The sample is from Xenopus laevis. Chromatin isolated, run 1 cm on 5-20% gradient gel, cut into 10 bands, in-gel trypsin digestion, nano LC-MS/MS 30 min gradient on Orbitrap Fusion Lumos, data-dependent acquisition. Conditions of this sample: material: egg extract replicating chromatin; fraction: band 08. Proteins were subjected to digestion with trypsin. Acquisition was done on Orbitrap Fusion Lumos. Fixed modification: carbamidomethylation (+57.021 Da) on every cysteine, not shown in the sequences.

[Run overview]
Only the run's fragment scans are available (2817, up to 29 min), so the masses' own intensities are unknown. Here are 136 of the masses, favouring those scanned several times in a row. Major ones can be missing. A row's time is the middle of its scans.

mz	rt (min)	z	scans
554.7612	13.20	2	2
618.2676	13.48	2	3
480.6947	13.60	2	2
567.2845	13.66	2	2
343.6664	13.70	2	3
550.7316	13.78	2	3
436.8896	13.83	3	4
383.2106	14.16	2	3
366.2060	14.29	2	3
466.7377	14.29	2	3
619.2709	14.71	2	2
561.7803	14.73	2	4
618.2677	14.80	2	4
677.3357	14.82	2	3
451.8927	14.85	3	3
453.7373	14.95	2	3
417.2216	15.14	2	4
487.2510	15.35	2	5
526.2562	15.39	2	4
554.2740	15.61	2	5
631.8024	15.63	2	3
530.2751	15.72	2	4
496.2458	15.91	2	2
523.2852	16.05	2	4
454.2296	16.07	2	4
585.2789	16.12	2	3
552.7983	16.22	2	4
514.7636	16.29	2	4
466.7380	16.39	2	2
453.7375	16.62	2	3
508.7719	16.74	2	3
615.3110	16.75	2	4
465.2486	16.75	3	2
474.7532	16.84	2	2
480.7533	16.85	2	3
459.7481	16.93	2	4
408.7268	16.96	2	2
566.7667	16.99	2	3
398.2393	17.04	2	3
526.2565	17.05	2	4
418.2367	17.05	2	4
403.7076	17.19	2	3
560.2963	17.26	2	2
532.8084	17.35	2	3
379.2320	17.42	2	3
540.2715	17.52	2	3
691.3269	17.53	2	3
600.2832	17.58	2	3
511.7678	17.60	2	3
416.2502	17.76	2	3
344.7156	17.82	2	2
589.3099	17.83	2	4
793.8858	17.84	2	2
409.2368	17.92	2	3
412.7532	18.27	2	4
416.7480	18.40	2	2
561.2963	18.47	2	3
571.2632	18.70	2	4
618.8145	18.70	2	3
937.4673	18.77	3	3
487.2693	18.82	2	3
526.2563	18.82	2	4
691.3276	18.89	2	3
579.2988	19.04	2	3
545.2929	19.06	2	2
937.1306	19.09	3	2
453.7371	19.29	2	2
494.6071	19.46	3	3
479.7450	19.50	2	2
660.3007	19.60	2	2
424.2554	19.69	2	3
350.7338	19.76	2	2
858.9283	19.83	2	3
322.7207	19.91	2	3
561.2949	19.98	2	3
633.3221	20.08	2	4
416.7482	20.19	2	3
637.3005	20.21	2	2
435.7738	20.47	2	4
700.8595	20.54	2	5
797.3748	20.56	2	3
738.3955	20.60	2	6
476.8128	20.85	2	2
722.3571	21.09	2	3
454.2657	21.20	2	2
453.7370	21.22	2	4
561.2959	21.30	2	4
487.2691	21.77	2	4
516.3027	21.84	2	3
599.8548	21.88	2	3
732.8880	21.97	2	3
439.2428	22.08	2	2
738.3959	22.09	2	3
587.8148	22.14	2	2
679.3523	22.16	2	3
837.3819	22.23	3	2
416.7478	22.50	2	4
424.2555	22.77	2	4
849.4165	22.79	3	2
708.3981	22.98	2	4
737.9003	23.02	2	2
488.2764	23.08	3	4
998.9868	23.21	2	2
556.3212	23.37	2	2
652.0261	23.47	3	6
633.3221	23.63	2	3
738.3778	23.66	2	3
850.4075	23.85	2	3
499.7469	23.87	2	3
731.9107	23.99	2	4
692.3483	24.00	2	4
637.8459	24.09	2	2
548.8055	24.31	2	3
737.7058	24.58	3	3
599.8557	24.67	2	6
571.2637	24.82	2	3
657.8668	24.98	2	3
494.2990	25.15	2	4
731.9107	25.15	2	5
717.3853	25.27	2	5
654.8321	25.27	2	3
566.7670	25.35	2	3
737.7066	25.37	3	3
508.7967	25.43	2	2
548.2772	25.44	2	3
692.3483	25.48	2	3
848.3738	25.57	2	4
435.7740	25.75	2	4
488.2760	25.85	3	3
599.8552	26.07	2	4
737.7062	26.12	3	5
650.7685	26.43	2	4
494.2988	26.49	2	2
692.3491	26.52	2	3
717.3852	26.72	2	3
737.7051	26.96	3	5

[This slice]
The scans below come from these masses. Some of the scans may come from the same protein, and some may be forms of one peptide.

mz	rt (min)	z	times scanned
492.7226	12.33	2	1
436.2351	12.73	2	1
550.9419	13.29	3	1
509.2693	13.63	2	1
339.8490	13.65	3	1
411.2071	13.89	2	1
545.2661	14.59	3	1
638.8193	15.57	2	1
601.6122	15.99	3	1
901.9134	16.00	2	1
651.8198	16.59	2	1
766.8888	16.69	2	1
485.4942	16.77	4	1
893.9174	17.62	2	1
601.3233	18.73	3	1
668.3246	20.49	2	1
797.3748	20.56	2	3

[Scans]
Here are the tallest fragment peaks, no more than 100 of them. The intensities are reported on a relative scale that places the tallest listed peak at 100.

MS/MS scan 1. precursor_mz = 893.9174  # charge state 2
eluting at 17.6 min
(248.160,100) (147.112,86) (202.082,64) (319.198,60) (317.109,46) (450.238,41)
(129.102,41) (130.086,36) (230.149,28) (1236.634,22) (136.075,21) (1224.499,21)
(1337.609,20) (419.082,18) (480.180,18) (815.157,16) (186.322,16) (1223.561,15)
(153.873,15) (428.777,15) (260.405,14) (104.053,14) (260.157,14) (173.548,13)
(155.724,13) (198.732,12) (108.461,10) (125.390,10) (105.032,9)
Fragment assignments: y1 +K = 147.112; y2 +T = 248.160; y3 +A = 319.198; y4 +M = 450.238; y11 = 1236.634; b2 +NS = 202.082; b3 +D = 317.109; b4 +Y = 480.180; b11 = 1224.499; b12 +I = 1337.609; y1-H2O = 129.102; y1-NH3 = 130.086; y2-H2O = 230.149; immonium M = 104.053; immonium Y = 136.075
Peptide candidates:
#1 NSDYASATREEIMATK | 0.99
Source protein: Lamin-B3 (lmnb3.L, P10999)

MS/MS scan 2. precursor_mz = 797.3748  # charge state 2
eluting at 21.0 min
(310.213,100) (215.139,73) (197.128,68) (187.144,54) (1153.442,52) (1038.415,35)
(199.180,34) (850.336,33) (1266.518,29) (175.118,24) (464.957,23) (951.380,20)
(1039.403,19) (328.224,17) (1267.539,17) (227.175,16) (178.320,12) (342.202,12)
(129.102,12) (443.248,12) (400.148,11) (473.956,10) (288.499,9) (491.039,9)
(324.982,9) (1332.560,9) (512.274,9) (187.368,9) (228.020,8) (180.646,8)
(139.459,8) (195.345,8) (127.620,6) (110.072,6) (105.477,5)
Fragment assignments: y1 +R = 175.118; y7 = 850.336; y8 +T = 951.380; y9 +S = 1038.415; y10 +D = 1153.442; y11 +L = 1266.518; b2 +IT = 215.139; b3 +L = 328.224; b2-H2O = 197.128; b3-H2O = 310.213; a2 = 187.144; internal-LL-CO = 199.180; internal-LL = 227.175; internal-LLD = 342.202; internal-TLLD = 443.248
Peptide candidates:
#1 ITLLDSTGEECAER | 0.99
Source protein: Lamin-B3 (lmnb3.L, P10999)

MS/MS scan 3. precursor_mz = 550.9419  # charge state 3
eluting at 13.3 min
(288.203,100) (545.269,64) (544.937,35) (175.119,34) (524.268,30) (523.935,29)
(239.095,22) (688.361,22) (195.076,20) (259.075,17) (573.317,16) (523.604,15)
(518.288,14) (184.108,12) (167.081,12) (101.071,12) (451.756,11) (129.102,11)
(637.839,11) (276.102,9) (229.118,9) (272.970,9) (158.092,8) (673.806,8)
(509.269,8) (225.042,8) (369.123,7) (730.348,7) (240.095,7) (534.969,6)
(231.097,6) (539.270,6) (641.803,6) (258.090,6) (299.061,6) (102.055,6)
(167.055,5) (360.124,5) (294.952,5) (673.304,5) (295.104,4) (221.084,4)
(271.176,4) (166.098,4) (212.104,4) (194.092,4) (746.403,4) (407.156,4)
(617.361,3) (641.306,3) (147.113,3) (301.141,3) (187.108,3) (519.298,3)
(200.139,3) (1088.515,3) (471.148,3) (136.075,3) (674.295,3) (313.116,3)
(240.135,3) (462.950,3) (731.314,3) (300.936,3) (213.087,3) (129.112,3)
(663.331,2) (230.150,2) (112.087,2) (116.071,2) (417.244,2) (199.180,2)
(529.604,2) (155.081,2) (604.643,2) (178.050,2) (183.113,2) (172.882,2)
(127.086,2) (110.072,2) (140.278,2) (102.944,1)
Fragment assignments: y1 +R = 175.119; y2 +I = 288.203; y3 +E = 417.244; y4 +T = 518.288; y5 +V = 617.361; y6 +E = 746.403; y7++ +R = 451.756; y8++ +D = 509.269; y9++ +K = 573.317; y10++ +E = 637.839; y11++ +T = 688.361; b2 +QM[Oxidation] = 276.102; y1-NH3 = 158.092; y2-NH3 = 271.176; b2-CH4SO = 212.104; b2-H2O = 258.090; b2-NH3 = 259.075; b3-NH3 = 360.124; b11-H2O++ = 673.304; a1 = 101.071; precursor-H2O+++ = 544.937; precursor-NH3+++ = 545.269; internal-TE-H2O = 213.087; internal-EV = 229.118; internal-TE = 231.097; immonium E = 102.055; immonium R-NH3 = 112.087; immonium R = 129.112; b11-H2O++ isotope = 673.806
Peptide candidates:
#1 QM[Oxidation]TEKDREVTEIR | 0.99
Source protein: Lamin-B3 (lmnb3.L, P10999)

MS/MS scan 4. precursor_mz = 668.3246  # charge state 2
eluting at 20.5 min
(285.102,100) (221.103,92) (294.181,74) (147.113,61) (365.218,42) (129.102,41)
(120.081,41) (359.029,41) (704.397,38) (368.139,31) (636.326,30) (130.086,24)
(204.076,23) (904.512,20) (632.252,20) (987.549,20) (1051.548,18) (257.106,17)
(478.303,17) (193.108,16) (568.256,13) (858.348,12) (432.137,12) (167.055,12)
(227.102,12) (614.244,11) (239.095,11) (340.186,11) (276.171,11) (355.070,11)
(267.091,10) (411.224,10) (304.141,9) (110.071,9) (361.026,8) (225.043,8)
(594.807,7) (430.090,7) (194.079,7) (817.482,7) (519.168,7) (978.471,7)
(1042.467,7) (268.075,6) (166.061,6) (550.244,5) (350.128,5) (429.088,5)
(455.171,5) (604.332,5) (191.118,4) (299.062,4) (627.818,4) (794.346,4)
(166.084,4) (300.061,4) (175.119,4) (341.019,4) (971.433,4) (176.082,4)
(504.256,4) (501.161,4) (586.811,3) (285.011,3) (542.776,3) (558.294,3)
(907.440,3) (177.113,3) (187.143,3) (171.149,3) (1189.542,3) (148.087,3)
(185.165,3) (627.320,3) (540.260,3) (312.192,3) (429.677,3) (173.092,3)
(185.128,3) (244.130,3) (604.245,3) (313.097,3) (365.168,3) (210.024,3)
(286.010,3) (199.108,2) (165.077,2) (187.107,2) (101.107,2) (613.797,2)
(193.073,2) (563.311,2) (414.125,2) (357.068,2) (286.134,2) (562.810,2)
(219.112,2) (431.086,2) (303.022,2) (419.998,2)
Fragment assignments: y1 +K = 147.113; y2 +F = 294.181; y3 +A = 365.218; y4 +I = 478.303; y6 +PE = 704.397; y7 +L = 817.482; y8 +S = 904.512; y9 +M[Oxidation] = 1051.548; y10++ +H = 594.807; b2 +M[Oxidation]H = 285.102; b3 +M[Oxidation] = 432.137; b4 +S = 519.168; b5 +L = 632.252; b7 +PE = 858.348; b7++ = 429.677; b8 +I = 971.433; b9 +A = 1042.467; b10 +F = 1189.542; y1-H2O = 129.102; y1-NH3 = 130.086; y2-H2O = 276.171; y9-CH4SO = 987.549; y10-CH4SO++ = 562.810; b2-CH4SO = 221.103; b2-H2O = 267.091; b3-CH4SO = 368.139; b3-H2O = 414.125; b4-CH4SO = 455.171; b4-H2O = 501.161; b5-CH4SO = 568.256; b5-H2O = 614.244; b7-CH4SO = 794.346; b8-CH4SO = 907.440; b9-CH4SO = 978.471; a2 = 257.106; precursor-CH4SO++ = 636.326; internal-IA = 185.128; internal-AF-CO = 191.118; internal-PE-CO = 199.108; internal-AF = 219.112; internal-PE = 227.102; internal-LPE = 340.186; internal-PEIA = 411.224; internal-PEIAF = 558.294; immonium K = 101.107; immonium H = 110.071; immonium F = 120.081; y10-CH4SO++ isotope = 563.311
Peptide candidates:
#1 M[Oxidation]HM[Oxidation]SLPEIAFK | 0.99
Source protein: Lamin-B3 (lmnb3.L, P10999)

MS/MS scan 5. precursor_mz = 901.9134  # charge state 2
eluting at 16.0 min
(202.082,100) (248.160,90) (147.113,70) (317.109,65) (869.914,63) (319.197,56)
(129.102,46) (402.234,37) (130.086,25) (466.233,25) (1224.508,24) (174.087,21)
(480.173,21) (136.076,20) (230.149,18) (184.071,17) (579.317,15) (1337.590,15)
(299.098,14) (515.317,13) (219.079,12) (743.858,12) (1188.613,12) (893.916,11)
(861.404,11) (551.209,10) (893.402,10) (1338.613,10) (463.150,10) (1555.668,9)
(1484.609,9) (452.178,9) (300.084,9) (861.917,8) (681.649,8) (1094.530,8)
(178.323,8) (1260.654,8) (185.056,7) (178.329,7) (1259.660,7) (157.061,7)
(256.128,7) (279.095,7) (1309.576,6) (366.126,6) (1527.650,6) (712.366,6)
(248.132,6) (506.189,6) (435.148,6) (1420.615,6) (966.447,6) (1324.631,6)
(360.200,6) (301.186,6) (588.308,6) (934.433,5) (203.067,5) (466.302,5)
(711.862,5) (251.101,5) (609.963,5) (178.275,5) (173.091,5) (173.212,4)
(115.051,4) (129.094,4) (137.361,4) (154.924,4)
Relative to scan 1, this peptide measures about 15.99 Da heavier. Shared peaks include scan 1's b2, b3, b4, b11, b12, y1, y2 and y3. Moved by the same mass: that scan's y4 to 466.233.
Fragment assignments: y1 +K = 147.113; y2 +T = 248.160; y3 +A = 319.197; y4 +M[Oxidation] = 466.233; y5 +I = 579.317; y13++ = 743.858; b2 +NS = 202.082; b3 +D = 317.109; b4 +Y = 480.173; b5 +A = 551.209; b11 = 1224.508; b12 +I = 1337.590; b14 +M[Oxidation]A = 1555.668; y1-H2O = 129.102; y1-NH3 = 130.086; y2-H2O = 230.149; y3-H2O = 301.186; y4-CH4SO = 402.234; y5-CH4SO = 515.317; y11-CH4SO = 1188.613; y12-CH4SO = 1259.660; y13-CH4SO++ = 711.862; b2-H2O = 184.071; b2-NH3 = 185.056; b3-H2O = 299.098; b3-NH3 = 300.084; b4-NH3 = 463.150; a2 = 174.087; a4 = 452.178; precursor-CH4SO++ = 869.914; precursor-NH3++ = 893.402; internal-AT = 173.091; internal-SD = 203.067; internal-M[Oxidation]A = 219.079; internal-DY-CO = 251.101; internal-DY = 279.095; internal-SDY = 366.126; immonium Y = 136.076; y13-CH4SO++ isotope = 712.366; y12-CH4SO isotope = 1260.654
Peptide candidates:
#1 NSDYASATREEIM[Oxidation]ATK | 0.99
Source protein: Lamin-B3 (lmnb3.L, P10999)

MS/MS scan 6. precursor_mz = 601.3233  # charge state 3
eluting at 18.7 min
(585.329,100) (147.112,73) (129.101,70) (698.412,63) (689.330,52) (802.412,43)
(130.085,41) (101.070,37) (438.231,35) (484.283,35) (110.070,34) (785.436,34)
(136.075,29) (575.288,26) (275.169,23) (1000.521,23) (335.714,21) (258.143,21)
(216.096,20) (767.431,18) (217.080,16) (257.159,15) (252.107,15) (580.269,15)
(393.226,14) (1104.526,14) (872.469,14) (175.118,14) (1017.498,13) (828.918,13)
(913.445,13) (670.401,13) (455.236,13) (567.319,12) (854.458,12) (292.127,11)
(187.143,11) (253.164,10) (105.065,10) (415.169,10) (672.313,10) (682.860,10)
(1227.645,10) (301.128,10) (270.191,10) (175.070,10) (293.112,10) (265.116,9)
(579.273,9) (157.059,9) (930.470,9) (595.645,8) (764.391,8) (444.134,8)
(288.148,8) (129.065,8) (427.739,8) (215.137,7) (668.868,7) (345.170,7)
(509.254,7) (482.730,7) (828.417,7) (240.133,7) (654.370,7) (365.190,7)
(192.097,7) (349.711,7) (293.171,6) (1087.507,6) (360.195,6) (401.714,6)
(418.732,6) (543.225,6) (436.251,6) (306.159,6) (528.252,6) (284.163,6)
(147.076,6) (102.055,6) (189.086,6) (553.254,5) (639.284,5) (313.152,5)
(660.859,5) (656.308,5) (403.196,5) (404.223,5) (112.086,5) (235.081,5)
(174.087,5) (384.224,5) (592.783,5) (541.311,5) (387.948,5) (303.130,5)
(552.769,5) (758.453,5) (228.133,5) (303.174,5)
Fragment assignments: y1 +K = 147.112; y2 +Q = 275.169; y3 +Y = 438.231; y4 +H = 575.288; y4++ = 288.148; y5 +N = 689.330; y5++ = 345.170; y6 +L = 802.412; y6++ = 401.714; y7 +Q = 930.470; y8 +S = 1017.498; y8++ = 509.254; y9 +S = 1104.526; y9++ = 552.769; b2 +LR = 270.191; b4 +VD = 484.283; b5 +T = 585.329; b5++ = 293.171; b6 +L = 698.412; b6++ = 349.711; b7 +S = 785.436; b7++ = 393.226; b8 +S = 872.469; b9 +Q = 1000.521; b11 +LN = 1227.645; b12++ +H = 682.860; b13++ +Y = 764.391; b14++ +Q = 828.417; y1-H2O = 129.101; y1-NH3 = 130.085; y2-H2O = 257.159; y2-NH3 = 258.143; y7-NH3 = 913.445; y9-NH3 = 1087.507; b2-NH3 = 253.164; b5-H2O = 567.319; b5-H2O++ = 284.163; b7-H2O = 767.431; b7-H2O++ = 384.224; b8-H2O = 854.458; b8-H2O++ = 427.739; precursor-NH3+++ = 595.645; internal-SS-CO = 147.076; internal-SS-H2O = 157.059; internal-SS = 175.070; internal-TL-CO = 187.143; internal-DT-CO = 189.086; internal-TL = 215.137; internal-SQ = 216.096; internal-DT = 217.080; internal-LN = 228.133; internal-NH = 252.107; internal-YQ = 292.127; internal-HY = 301.128; internal-SSQ = 303.130; internal-LNH = 365.190; internal-NHY = 415.169; internal-LNHY = 528.252; internal-NHYQ = 543.225; immonium Q = 101.070; immonium H = 110.070; immonium R-NH3 = 112.086; immonium Y = 136.075; b14++ isotope = 828.918
Peptide candidates:
#1 LRVDTLSSQLNHYQK | 0.99
Source protein: Lamin-B3 (lmnb3.L, P10999)

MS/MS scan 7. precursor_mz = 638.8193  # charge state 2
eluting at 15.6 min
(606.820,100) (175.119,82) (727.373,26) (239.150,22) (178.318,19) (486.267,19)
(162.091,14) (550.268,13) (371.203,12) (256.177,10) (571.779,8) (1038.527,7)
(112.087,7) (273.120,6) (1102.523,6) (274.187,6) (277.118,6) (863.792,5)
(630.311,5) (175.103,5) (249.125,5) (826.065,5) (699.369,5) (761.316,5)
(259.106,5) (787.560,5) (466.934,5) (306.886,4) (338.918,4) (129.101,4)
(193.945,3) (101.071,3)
Fragment assignments: y1 +R = 175.119; y4 +M[Oxidation]LD = 550.268; b2 +VR = 256.177; b3 +D = 371.203; b6 +LQD = 727.373; b9 +M[Oxidation]LD = 1102.523; y2-NH3 = 273.120; y4-CH4SO = 486.267; b2-NH3 = 239.150; b9-CH4SO = 1038.527; precursor-CH4SO++ = 606.820; precursor-NH3++ = 630.311; immonium Q = 101.071; immonium R-NH3 = 112.087
Peptide candidates:
#1 VRDLQDM[Oxidation]LDR | 0.90
Source protein: Lamin-B3 (lmnb3.L, P10999)

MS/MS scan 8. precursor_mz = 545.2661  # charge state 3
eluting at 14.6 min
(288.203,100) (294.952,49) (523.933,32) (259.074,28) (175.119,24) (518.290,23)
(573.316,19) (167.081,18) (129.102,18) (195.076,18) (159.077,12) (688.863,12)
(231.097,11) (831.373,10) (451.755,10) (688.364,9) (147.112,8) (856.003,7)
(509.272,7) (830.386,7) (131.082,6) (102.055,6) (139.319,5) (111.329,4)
Against scan 3, the neutral mass is about 17.03 Da lighter. Shared peaks include scan 3's y1, y2, y4, y7++, y8++, y9++ and y11++. Moved by the same mass: that scan's b2 to 259.074.
Fragment assignments: y1 +R = 175.119; y2 +I = 288.203; y4 +TE = 518.290; y7++ +REV = 451.755; y8++ +D = 509.272; y9++ +K = 573.316; y11++ +TE = 688.364; b2 +[Gln->pyro-Glu]-QM[Oxidation] = 259.074; b2-CH4SO = 195.076; precursor-CH4SO+++ = 523.933; internal-TE = 231.097; immonium E = 102.055; y11++ isotope = 688.863
Peptide candidates:
#1 [Gln->pyro-Glu]-QM[Oxidation]TEKDREVTEIR | 0.99
Source protein: Lamin-B3 (lmnb3.L, P10999)

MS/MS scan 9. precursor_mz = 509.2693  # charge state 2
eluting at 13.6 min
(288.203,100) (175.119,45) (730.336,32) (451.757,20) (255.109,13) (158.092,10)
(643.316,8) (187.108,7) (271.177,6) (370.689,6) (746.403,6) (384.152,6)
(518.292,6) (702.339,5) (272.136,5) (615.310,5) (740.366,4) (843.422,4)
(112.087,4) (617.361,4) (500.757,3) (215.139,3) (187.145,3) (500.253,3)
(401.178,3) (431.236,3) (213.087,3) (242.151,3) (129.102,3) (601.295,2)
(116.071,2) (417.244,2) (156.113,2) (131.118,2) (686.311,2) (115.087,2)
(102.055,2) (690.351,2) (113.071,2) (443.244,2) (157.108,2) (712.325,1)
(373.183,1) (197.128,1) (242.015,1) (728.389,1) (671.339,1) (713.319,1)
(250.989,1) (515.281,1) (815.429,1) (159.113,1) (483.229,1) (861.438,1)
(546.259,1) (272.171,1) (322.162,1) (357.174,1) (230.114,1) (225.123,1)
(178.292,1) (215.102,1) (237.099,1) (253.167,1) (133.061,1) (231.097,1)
Relative to scan 3, the neutral mass is about 633.28 Da lighter. The peaks in common include scan 3's y1, y2, y3, y4, y5, y6 and y7++.
Fragment assignments: y1 +R = 175.119; y2 +I = 288.203; y3 +E = 417.244; y4 +T = 518.292; y5 +V = 617.361; y6 +E = 746.403; y7++ +R = 451.757; b2 +DR = 272.136; b3 +E = 401.178; b5 +VT = 601.295; b6 +E = 730.336; b7 +I = 843.422; y1-H2O = 157.108; y1-NH3 = 158.092; y2-NH3 = 271.177; y6-H2O = 728.389; y7-NH3++ = 443.244; b2-NH3 = 255.109; b3-NH3 = 384.152; b6-H2O = 712.325; a3 = 373.183; a6 = 702.339; a7 = 815.429; precursor-NH3++ = 500.757; internal-TE-H2O = 213.087; internal-TE = 231.097; immonium E = 102.055; immonium R-NH3 = 112.087
Peptide candidates:
#1 DREVTEIR | 0.99
Source protein: Lamin-B3 (lmnb3.L, P10999)

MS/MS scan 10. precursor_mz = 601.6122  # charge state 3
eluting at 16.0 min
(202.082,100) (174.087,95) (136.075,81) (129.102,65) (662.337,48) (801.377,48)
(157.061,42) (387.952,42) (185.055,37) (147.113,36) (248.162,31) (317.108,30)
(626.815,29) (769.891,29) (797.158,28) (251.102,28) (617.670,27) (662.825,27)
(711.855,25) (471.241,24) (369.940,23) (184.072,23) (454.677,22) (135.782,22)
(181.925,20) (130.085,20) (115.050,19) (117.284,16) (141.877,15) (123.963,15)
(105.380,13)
The same neutral mass as scan 5, at another charge and at about the same time. Recurring here: that scan's b2, b3, y1 and y2.
Fragment assignments: y1 +K = 147.113; y2 +T = 248.162; y11++ = 626.815; y12++ +A = 662.337; y14++ +DY = 801.377; b2 +NS = 202.082; b3 +D = 317.108; y1-H2O = 129.102; y1-NH3 = 130.085; b2-H2O = 184.072; b2-NH3 = 185.055; a2 = 174.087; immonium Y = 136.075
Peptide candidates:
#1 NSDYASATREEIM[Oxidation]ATK | 0.90
Source protein: Lamin-B3 (lmnb3.L, P10999)

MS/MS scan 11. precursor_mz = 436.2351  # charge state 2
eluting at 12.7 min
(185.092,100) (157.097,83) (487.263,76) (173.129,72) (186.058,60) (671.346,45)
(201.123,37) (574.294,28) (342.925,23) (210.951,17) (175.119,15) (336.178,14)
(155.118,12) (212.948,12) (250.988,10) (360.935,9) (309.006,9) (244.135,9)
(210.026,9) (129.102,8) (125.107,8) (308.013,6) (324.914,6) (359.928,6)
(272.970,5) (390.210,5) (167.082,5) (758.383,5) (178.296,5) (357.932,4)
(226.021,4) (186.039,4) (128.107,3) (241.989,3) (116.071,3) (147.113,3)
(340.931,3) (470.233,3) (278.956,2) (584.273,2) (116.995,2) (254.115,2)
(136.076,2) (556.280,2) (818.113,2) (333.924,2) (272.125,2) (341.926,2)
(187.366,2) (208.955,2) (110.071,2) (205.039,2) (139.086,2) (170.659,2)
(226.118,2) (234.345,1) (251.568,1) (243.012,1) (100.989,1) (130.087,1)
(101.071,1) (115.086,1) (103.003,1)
Fragment assignments: y1 +R = 175.119; y3 +SQ = 390.210; y4 +P = 487.263; y4++ = 244.135; y5 +S = 574.294; y6 +P = 671.346; y6++ = 336.178; y7 +S = 758.383; b2 +LS = 201.123; y4-NH3 = 470.233; y5-H2O = 556.280; a2 = 173.129; internal-SP-CO = 157.097; internal-SP-H2O = 167.082; internal-SP = 185.092; internal-SPS-H2O = 254.115; internal-SPS = 272.125; immonium Q = 101.071
Peptide candidates:
#1 LSPSPSQR | 0.95
Source protein: Lamin-B3 (lmnb3.L, P10999)

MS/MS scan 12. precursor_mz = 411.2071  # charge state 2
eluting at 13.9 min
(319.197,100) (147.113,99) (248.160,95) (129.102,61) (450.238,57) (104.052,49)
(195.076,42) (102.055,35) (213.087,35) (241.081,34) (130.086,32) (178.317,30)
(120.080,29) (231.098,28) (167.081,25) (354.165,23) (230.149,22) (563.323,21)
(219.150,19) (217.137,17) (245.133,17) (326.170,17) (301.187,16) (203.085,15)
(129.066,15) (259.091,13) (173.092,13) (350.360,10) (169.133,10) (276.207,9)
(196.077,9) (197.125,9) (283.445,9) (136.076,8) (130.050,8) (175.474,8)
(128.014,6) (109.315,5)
Against scan 1, the neutral mass is about 965.42 Da lighter. Recurring here: scan 1's y1, y2, y3 and y4.
Fragment assignments: y1 +K = 147.113; y2 +T = 248.160; y3 +A = 319.197; y4 +M = 450.238; y5 +I = 563.323; b2 +EE = 259.091; y1-H2O = 129.102; y1-NH3 = 130.086; y2-H2O = 230.149; y3-H2O = 301.187; b2-H2O = 241.081; b3-H2O = 354.165; a1 = 102.055; a2 = 231.098; internal-AT = 173.092; internal-MA = 203.085; internal-IM-CO = 217.137; internal-IM = 245.133; immonium M = 104.052
Peptide candidates:
#1 EEIMATK | 0.99
Source protein: Lamin-B3 (lmnb3.L, P10999)

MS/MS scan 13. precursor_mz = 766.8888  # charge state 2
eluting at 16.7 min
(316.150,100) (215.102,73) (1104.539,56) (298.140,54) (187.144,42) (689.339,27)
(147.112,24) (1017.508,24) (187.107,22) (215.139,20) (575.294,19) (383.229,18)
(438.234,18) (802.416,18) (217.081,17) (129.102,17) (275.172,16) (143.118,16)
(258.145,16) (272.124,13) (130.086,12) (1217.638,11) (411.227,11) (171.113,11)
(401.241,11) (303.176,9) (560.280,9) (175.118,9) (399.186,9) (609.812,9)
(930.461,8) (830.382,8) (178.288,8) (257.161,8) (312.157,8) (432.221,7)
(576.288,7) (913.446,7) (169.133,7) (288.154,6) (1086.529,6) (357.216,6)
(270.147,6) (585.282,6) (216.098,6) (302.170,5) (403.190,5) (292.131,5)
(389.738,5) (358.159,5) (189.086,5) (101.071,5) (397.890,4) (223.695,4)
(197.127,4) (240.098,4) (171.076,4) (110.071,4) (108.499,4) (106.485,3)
Compared with scan 6, the neutral mass is about 269.19 Da lighter. The peaks in common include that scan's y1, y2, y3, y4, y5, y6, y8 and y9. Shifted by that mass: scan 6's b4 to 215.102 (b2 here), b5 to 316.150 (b3 here).
Fragment assignments: y1 +K = 147.112; y2 +Q = 275.172; y3 +Y = 438.234; y4 +H = 575.294; y5 +N = 689.339; y6 +L = 802.416; y8 +SQ = 1017.508; y9 +S = 1104.539; y10 +L = 1217.638; b2 +VD = 215.102; b3 +T = 316.150; y1-H2O = 129.102; y1-NH3 = 130.086; y2-H2O = 257.161; y2-NH3 = 258.145; y7-NH3 = 913.446; y9-H2O = 1086.529; b3-H2O = 298.140; b4-H2O = 411.227; b6-H2O = 585.282; a2 = 187.107; a3 = 288.154; internal-TL-CO = 187.144; internal-DT-CO = 189.086; internal-TL-H2O = 197.127; internal-TL = 215.139; internal-SQ = 216.098; internal-DT = 217.081; internal-YQ = 292.131; internal-TLS = 302.170; immonium Q = 101.071; immonium H = 110.071
Peptide candidates:
#1 VDTLSSQLNHYQK | 0.99
Source protein: Lamin-B3 (lmnb3.L, P10999)

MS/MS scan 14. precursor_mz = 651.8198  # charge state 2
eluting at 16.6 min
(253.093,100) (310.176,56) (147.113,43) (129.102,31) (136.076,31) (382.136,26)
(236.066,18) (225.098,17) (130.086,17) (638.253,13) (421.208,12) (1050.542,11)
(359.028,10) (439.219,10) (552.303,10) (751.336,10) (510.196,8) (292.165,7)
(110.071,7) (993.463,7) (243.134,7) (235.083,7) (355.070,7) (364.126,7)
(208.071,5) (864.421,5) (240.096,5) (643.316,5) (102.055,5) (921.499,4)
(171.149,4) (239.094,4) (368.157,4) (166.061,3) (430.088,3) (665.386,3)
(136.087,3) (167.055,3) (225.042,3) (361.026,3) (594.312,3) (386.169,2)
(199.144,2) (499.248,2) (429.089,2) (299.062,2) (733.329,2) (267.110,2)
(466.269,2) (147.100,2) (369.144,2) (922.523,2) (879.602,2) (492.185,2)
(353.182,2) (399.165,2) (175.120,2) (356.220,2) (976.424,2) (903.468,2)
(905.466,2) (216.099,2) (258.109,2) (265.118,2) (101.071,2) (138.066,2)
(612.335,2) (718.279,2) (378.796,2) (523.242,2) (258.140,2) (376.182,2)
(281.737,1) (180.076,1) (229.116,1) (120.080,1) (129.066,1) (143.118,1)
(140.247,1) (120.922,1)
Fragment assignments: y1 +K = 147.113; y2 +Y = 310.176; y3 +E = 439.219; y4 +L = 552.303; y5 +I = 665.386; y7 +QQ = 921.499; y8 +E = 1050.542; y9++ +H = 594.312; b2 +DH = 253.093; b3 +E = 382.136; b4 +Q = 510.196; b5 +Q = 638.253; b6 +I = 751.336; b7 +L = 864.421; b8 +E = 993.463; y1-H2O = 129.102; y1-NH3 = 130.086; y2-H2O = 292.165; y3-H2O = 421.208; b2-H2O = 235.083; b3-H2O = 364.126; b4-H2O = 492.185; b6-H2O = 733.329; a2 = 225.098; internal-EQ-H2O = 240.096; internal-LE = 243.134; internal-EQ = 258.109; internal-HE = 267.110; internal-ILE = 356.220; internal-EQQ-H2O = 368.157; internal-EQQ = 386.169; internal-EQQI = 499.248; immonium Q = 101.071; immonium E = 102.055; immonium H = 110.071; immonium Y = 136.076
Peptide candidates:
#1 DHEQQILEYK | 0.99
Source protein: Lamin-B3 (lmnb3.L, P10999)

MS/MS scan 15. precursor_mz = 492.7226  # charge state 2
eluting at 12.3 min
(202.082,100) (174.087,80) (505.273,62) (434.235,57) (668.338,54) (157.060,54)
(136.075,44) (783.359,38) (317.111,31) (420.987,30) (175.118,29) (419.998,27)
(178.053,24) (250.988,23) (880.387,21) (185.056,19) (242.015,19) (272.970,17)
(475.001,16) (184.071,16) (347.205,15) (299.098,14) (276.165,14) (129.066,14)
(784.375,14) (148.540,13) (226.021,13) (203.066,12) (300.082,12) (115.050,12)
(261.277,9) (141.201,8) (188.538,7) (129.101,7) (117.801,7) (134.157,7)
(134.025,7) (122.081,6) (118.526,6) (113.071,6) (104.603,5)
Compared with scan 1, this peptide measures about 802.39 Da lighter. The peaks in common include scan 1's b2 and b3. Shifted by that mass: that scan's y11 to 434.235 (y4 here).
Fragment assignments: y1 +R = 175.118; y2 +T = 276.165; y3 +A = 347.205; y4 +S = 434.235; y5 +A = 505.273; y6 +Y = 668.338; y7 +D = 783.359; b2 +NS = 202.082; b3 +D = 317.111; b2-H2O = 184.071; b2-NH3 = 185.056; b3-H2O = 299.098; b3-NH3 = 300.082; a2 = 174.087; internal-SD = 203.066; immonium Y = 136.075
Peptide candidates:
#1 NSDYASATR | 0.99
Source protein: Lamin-B3 (lmnb3.L, P10999)

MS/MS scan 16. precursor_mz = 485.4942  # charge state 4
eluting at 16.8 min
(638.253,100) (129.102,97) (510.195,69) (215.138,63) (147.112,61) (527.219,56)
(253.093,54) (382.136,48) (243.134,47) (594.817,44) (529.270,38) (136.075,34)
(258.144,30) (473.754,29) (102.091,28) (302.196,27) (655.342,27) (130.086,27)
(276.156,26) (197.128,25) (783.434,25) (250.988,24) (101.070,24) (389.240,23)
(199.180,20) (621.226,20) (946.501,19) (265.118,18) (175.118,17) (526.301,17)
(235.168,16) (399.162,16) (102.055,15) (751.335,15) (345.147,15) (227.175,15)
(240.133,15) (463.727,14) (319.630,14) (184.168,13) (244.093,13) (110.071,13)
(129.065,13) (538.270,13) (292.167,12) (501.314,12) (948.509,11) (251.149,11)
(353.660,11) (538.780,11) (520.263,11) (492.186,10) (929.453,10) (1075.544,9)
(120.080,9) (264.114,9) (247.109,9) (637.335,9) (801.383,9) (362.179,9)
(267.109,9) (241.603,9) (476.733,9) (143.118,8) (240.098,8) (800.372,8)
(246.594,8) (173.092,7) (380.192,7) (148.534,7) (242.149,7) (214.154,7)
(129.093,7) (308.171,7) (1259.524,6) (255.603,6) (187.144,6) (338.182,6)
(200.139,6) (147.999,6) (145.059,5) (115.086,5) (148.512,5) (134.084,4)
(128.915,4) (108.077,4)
Relative to scan 14, this peptide measures about 636.32 Da heavier. The peaks in common include that scan's b2, b3, b4, b5, b6 and y1. Moved by the same mass: scan 14's y2 to 946.501 (y7 here), y3 to 1075.544 (y8 here).
Fragment assignments: y1 +K = 147.112; y2 +E = 276.156; y3 +L = 389.240; y4 +H = 526.301; y5 +E = 655.342; y6 +K = 783.434; y7 +Y = 946.501; y7++ = 473.754; y8 +E = 1075.544; y8++ = 538.270; y9++ +L = 594.817; b2 +DH = 253.093; b3 +E = 382.136; b4 +Q = 510.195; b4++ = 255.603; b5 +Q = 638.253; b5++ = 319.630; b6 +I = 751.335; y1-H2O = 129.102; y1-NH3 = 130.086; y2-H2O = 258.144; y5-H2O = 637.335; y8-H2O++ = 529.270; b4-H2O = 492.186; b4-H2O++ = 246.594; b5-NH3 = 621.226; internal-IL-CO = 199.180; internal-QI-CO = 214.154; internal-LE-CO = 215.138; internal-IL = 227.175; internal-QI = 242.149; internal-LE = 243.134; internal-HL = 251.149; internal-HE = 267.109; internal-YK = 292.167; internal-EHL = 380.192; immonium Q = 101.070; immonium E = 102.055; immonium H = 110.071; immonium Y = 136.075
Peptide candidates:
#1 DHEQQILEYKEHLEK | 0.99
Source protein: Lamin-B3 (lmnb3.L, P10999)

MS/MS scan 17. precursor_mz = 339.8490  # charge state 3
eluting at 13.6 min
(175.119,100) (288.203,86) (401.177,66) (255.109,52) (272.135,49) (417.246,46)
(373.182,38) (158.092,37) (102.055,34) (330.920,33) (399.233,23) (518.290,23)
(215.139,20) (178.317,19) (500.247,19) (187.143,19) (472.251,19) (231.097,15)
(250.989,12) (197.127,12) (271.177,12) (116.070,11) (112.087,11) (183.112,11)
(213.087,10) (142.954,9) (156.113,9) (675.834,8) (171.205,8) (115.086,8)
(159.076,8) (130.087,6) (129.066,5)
The same neutral mass as scan 9, at another charge and at about the same time. The peaks in common include that scan's b2, b3, y1, y2, y3 and y4.
Fragment assignments: y1 +R = 175.119; y2 +I = 288.203; y3 +E = 417.246; y4 +T = 518.290; b2 +DR = 272.135; b3 +E = 401.177; b4 +V = 500.247; y1-NH3 = 158.092; y2-NH3 = 271.177; y3-H2O = 399.233; b2-NH3 = 255.109; a3 = 373.182; a4 = 472.251; internal-TE-H2O = 213.087; internal-TE = 231.097; immonium E = 102.055; immonium R-NH3 = 112.087
Peptide candidates:
#1 DREVTEIR | 0.99
Source protein: Lamin-B3 (lmnb3.L, P10999)

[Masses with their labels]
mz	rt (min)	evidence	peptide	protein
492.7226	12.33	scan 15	NSDYASATR	lmnb3.L
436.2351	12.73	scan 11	LSPSPSQR	lmnb3.L
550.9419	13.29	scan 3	QM[Oxidation]TEKDREVTEIR	lmnb3.L
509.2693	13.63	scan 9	DREVTEIR	lmnb3.L
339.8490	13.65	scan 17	DREVTEIR	lmnb3.L
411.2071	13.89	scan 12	EEIMATK	lmnb3.L
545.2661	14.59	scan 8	[Gln->pyro-Glu]-QM[Oxidation]TEKDREVTEIR	lmnb3.L
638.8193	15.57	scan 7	VRDLQDM[Oxidation]LDR	lmnb3.L
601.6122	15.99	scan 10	NSDYASATREEIM[Oxidation]ATK	lmnb3.L
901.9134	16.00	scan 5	NSDYASATREEIM[Oxidation]ATK	lmnb3.L
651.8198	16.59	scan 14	DHEQQILEYK	lmnb3.L
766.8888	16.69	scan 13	VDTLSSQLNHYQK	lmnb3.L
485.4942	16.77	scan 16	DHEQQILEYKEHLEK	lmnb3.L
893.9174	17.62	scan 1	NSDYASATREEIMATK	lmnb3.L
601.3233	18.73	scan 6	LRVDTLSSQLNHYQK	lmnb3.L
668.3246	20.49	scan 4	M[Oxidation]HM[Oxidation]SLPEIAFK	lmnb3.L
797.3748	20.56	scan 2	ITLLDSTGEECAER	lmnb3.L

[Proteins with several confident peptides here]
- Scans 1, 2, 3, 4, 5, 6, 7, 8, 9, 10, 11, 12, 13, 14, 15, 16 and 17: 13 peptides of Lamin-B3 (lmnb3.L, P10999). These scans cover residues 250-264, 280-310, 319-328, 336-348, 388-395, 473-483 and 529-542 of its 583 residues.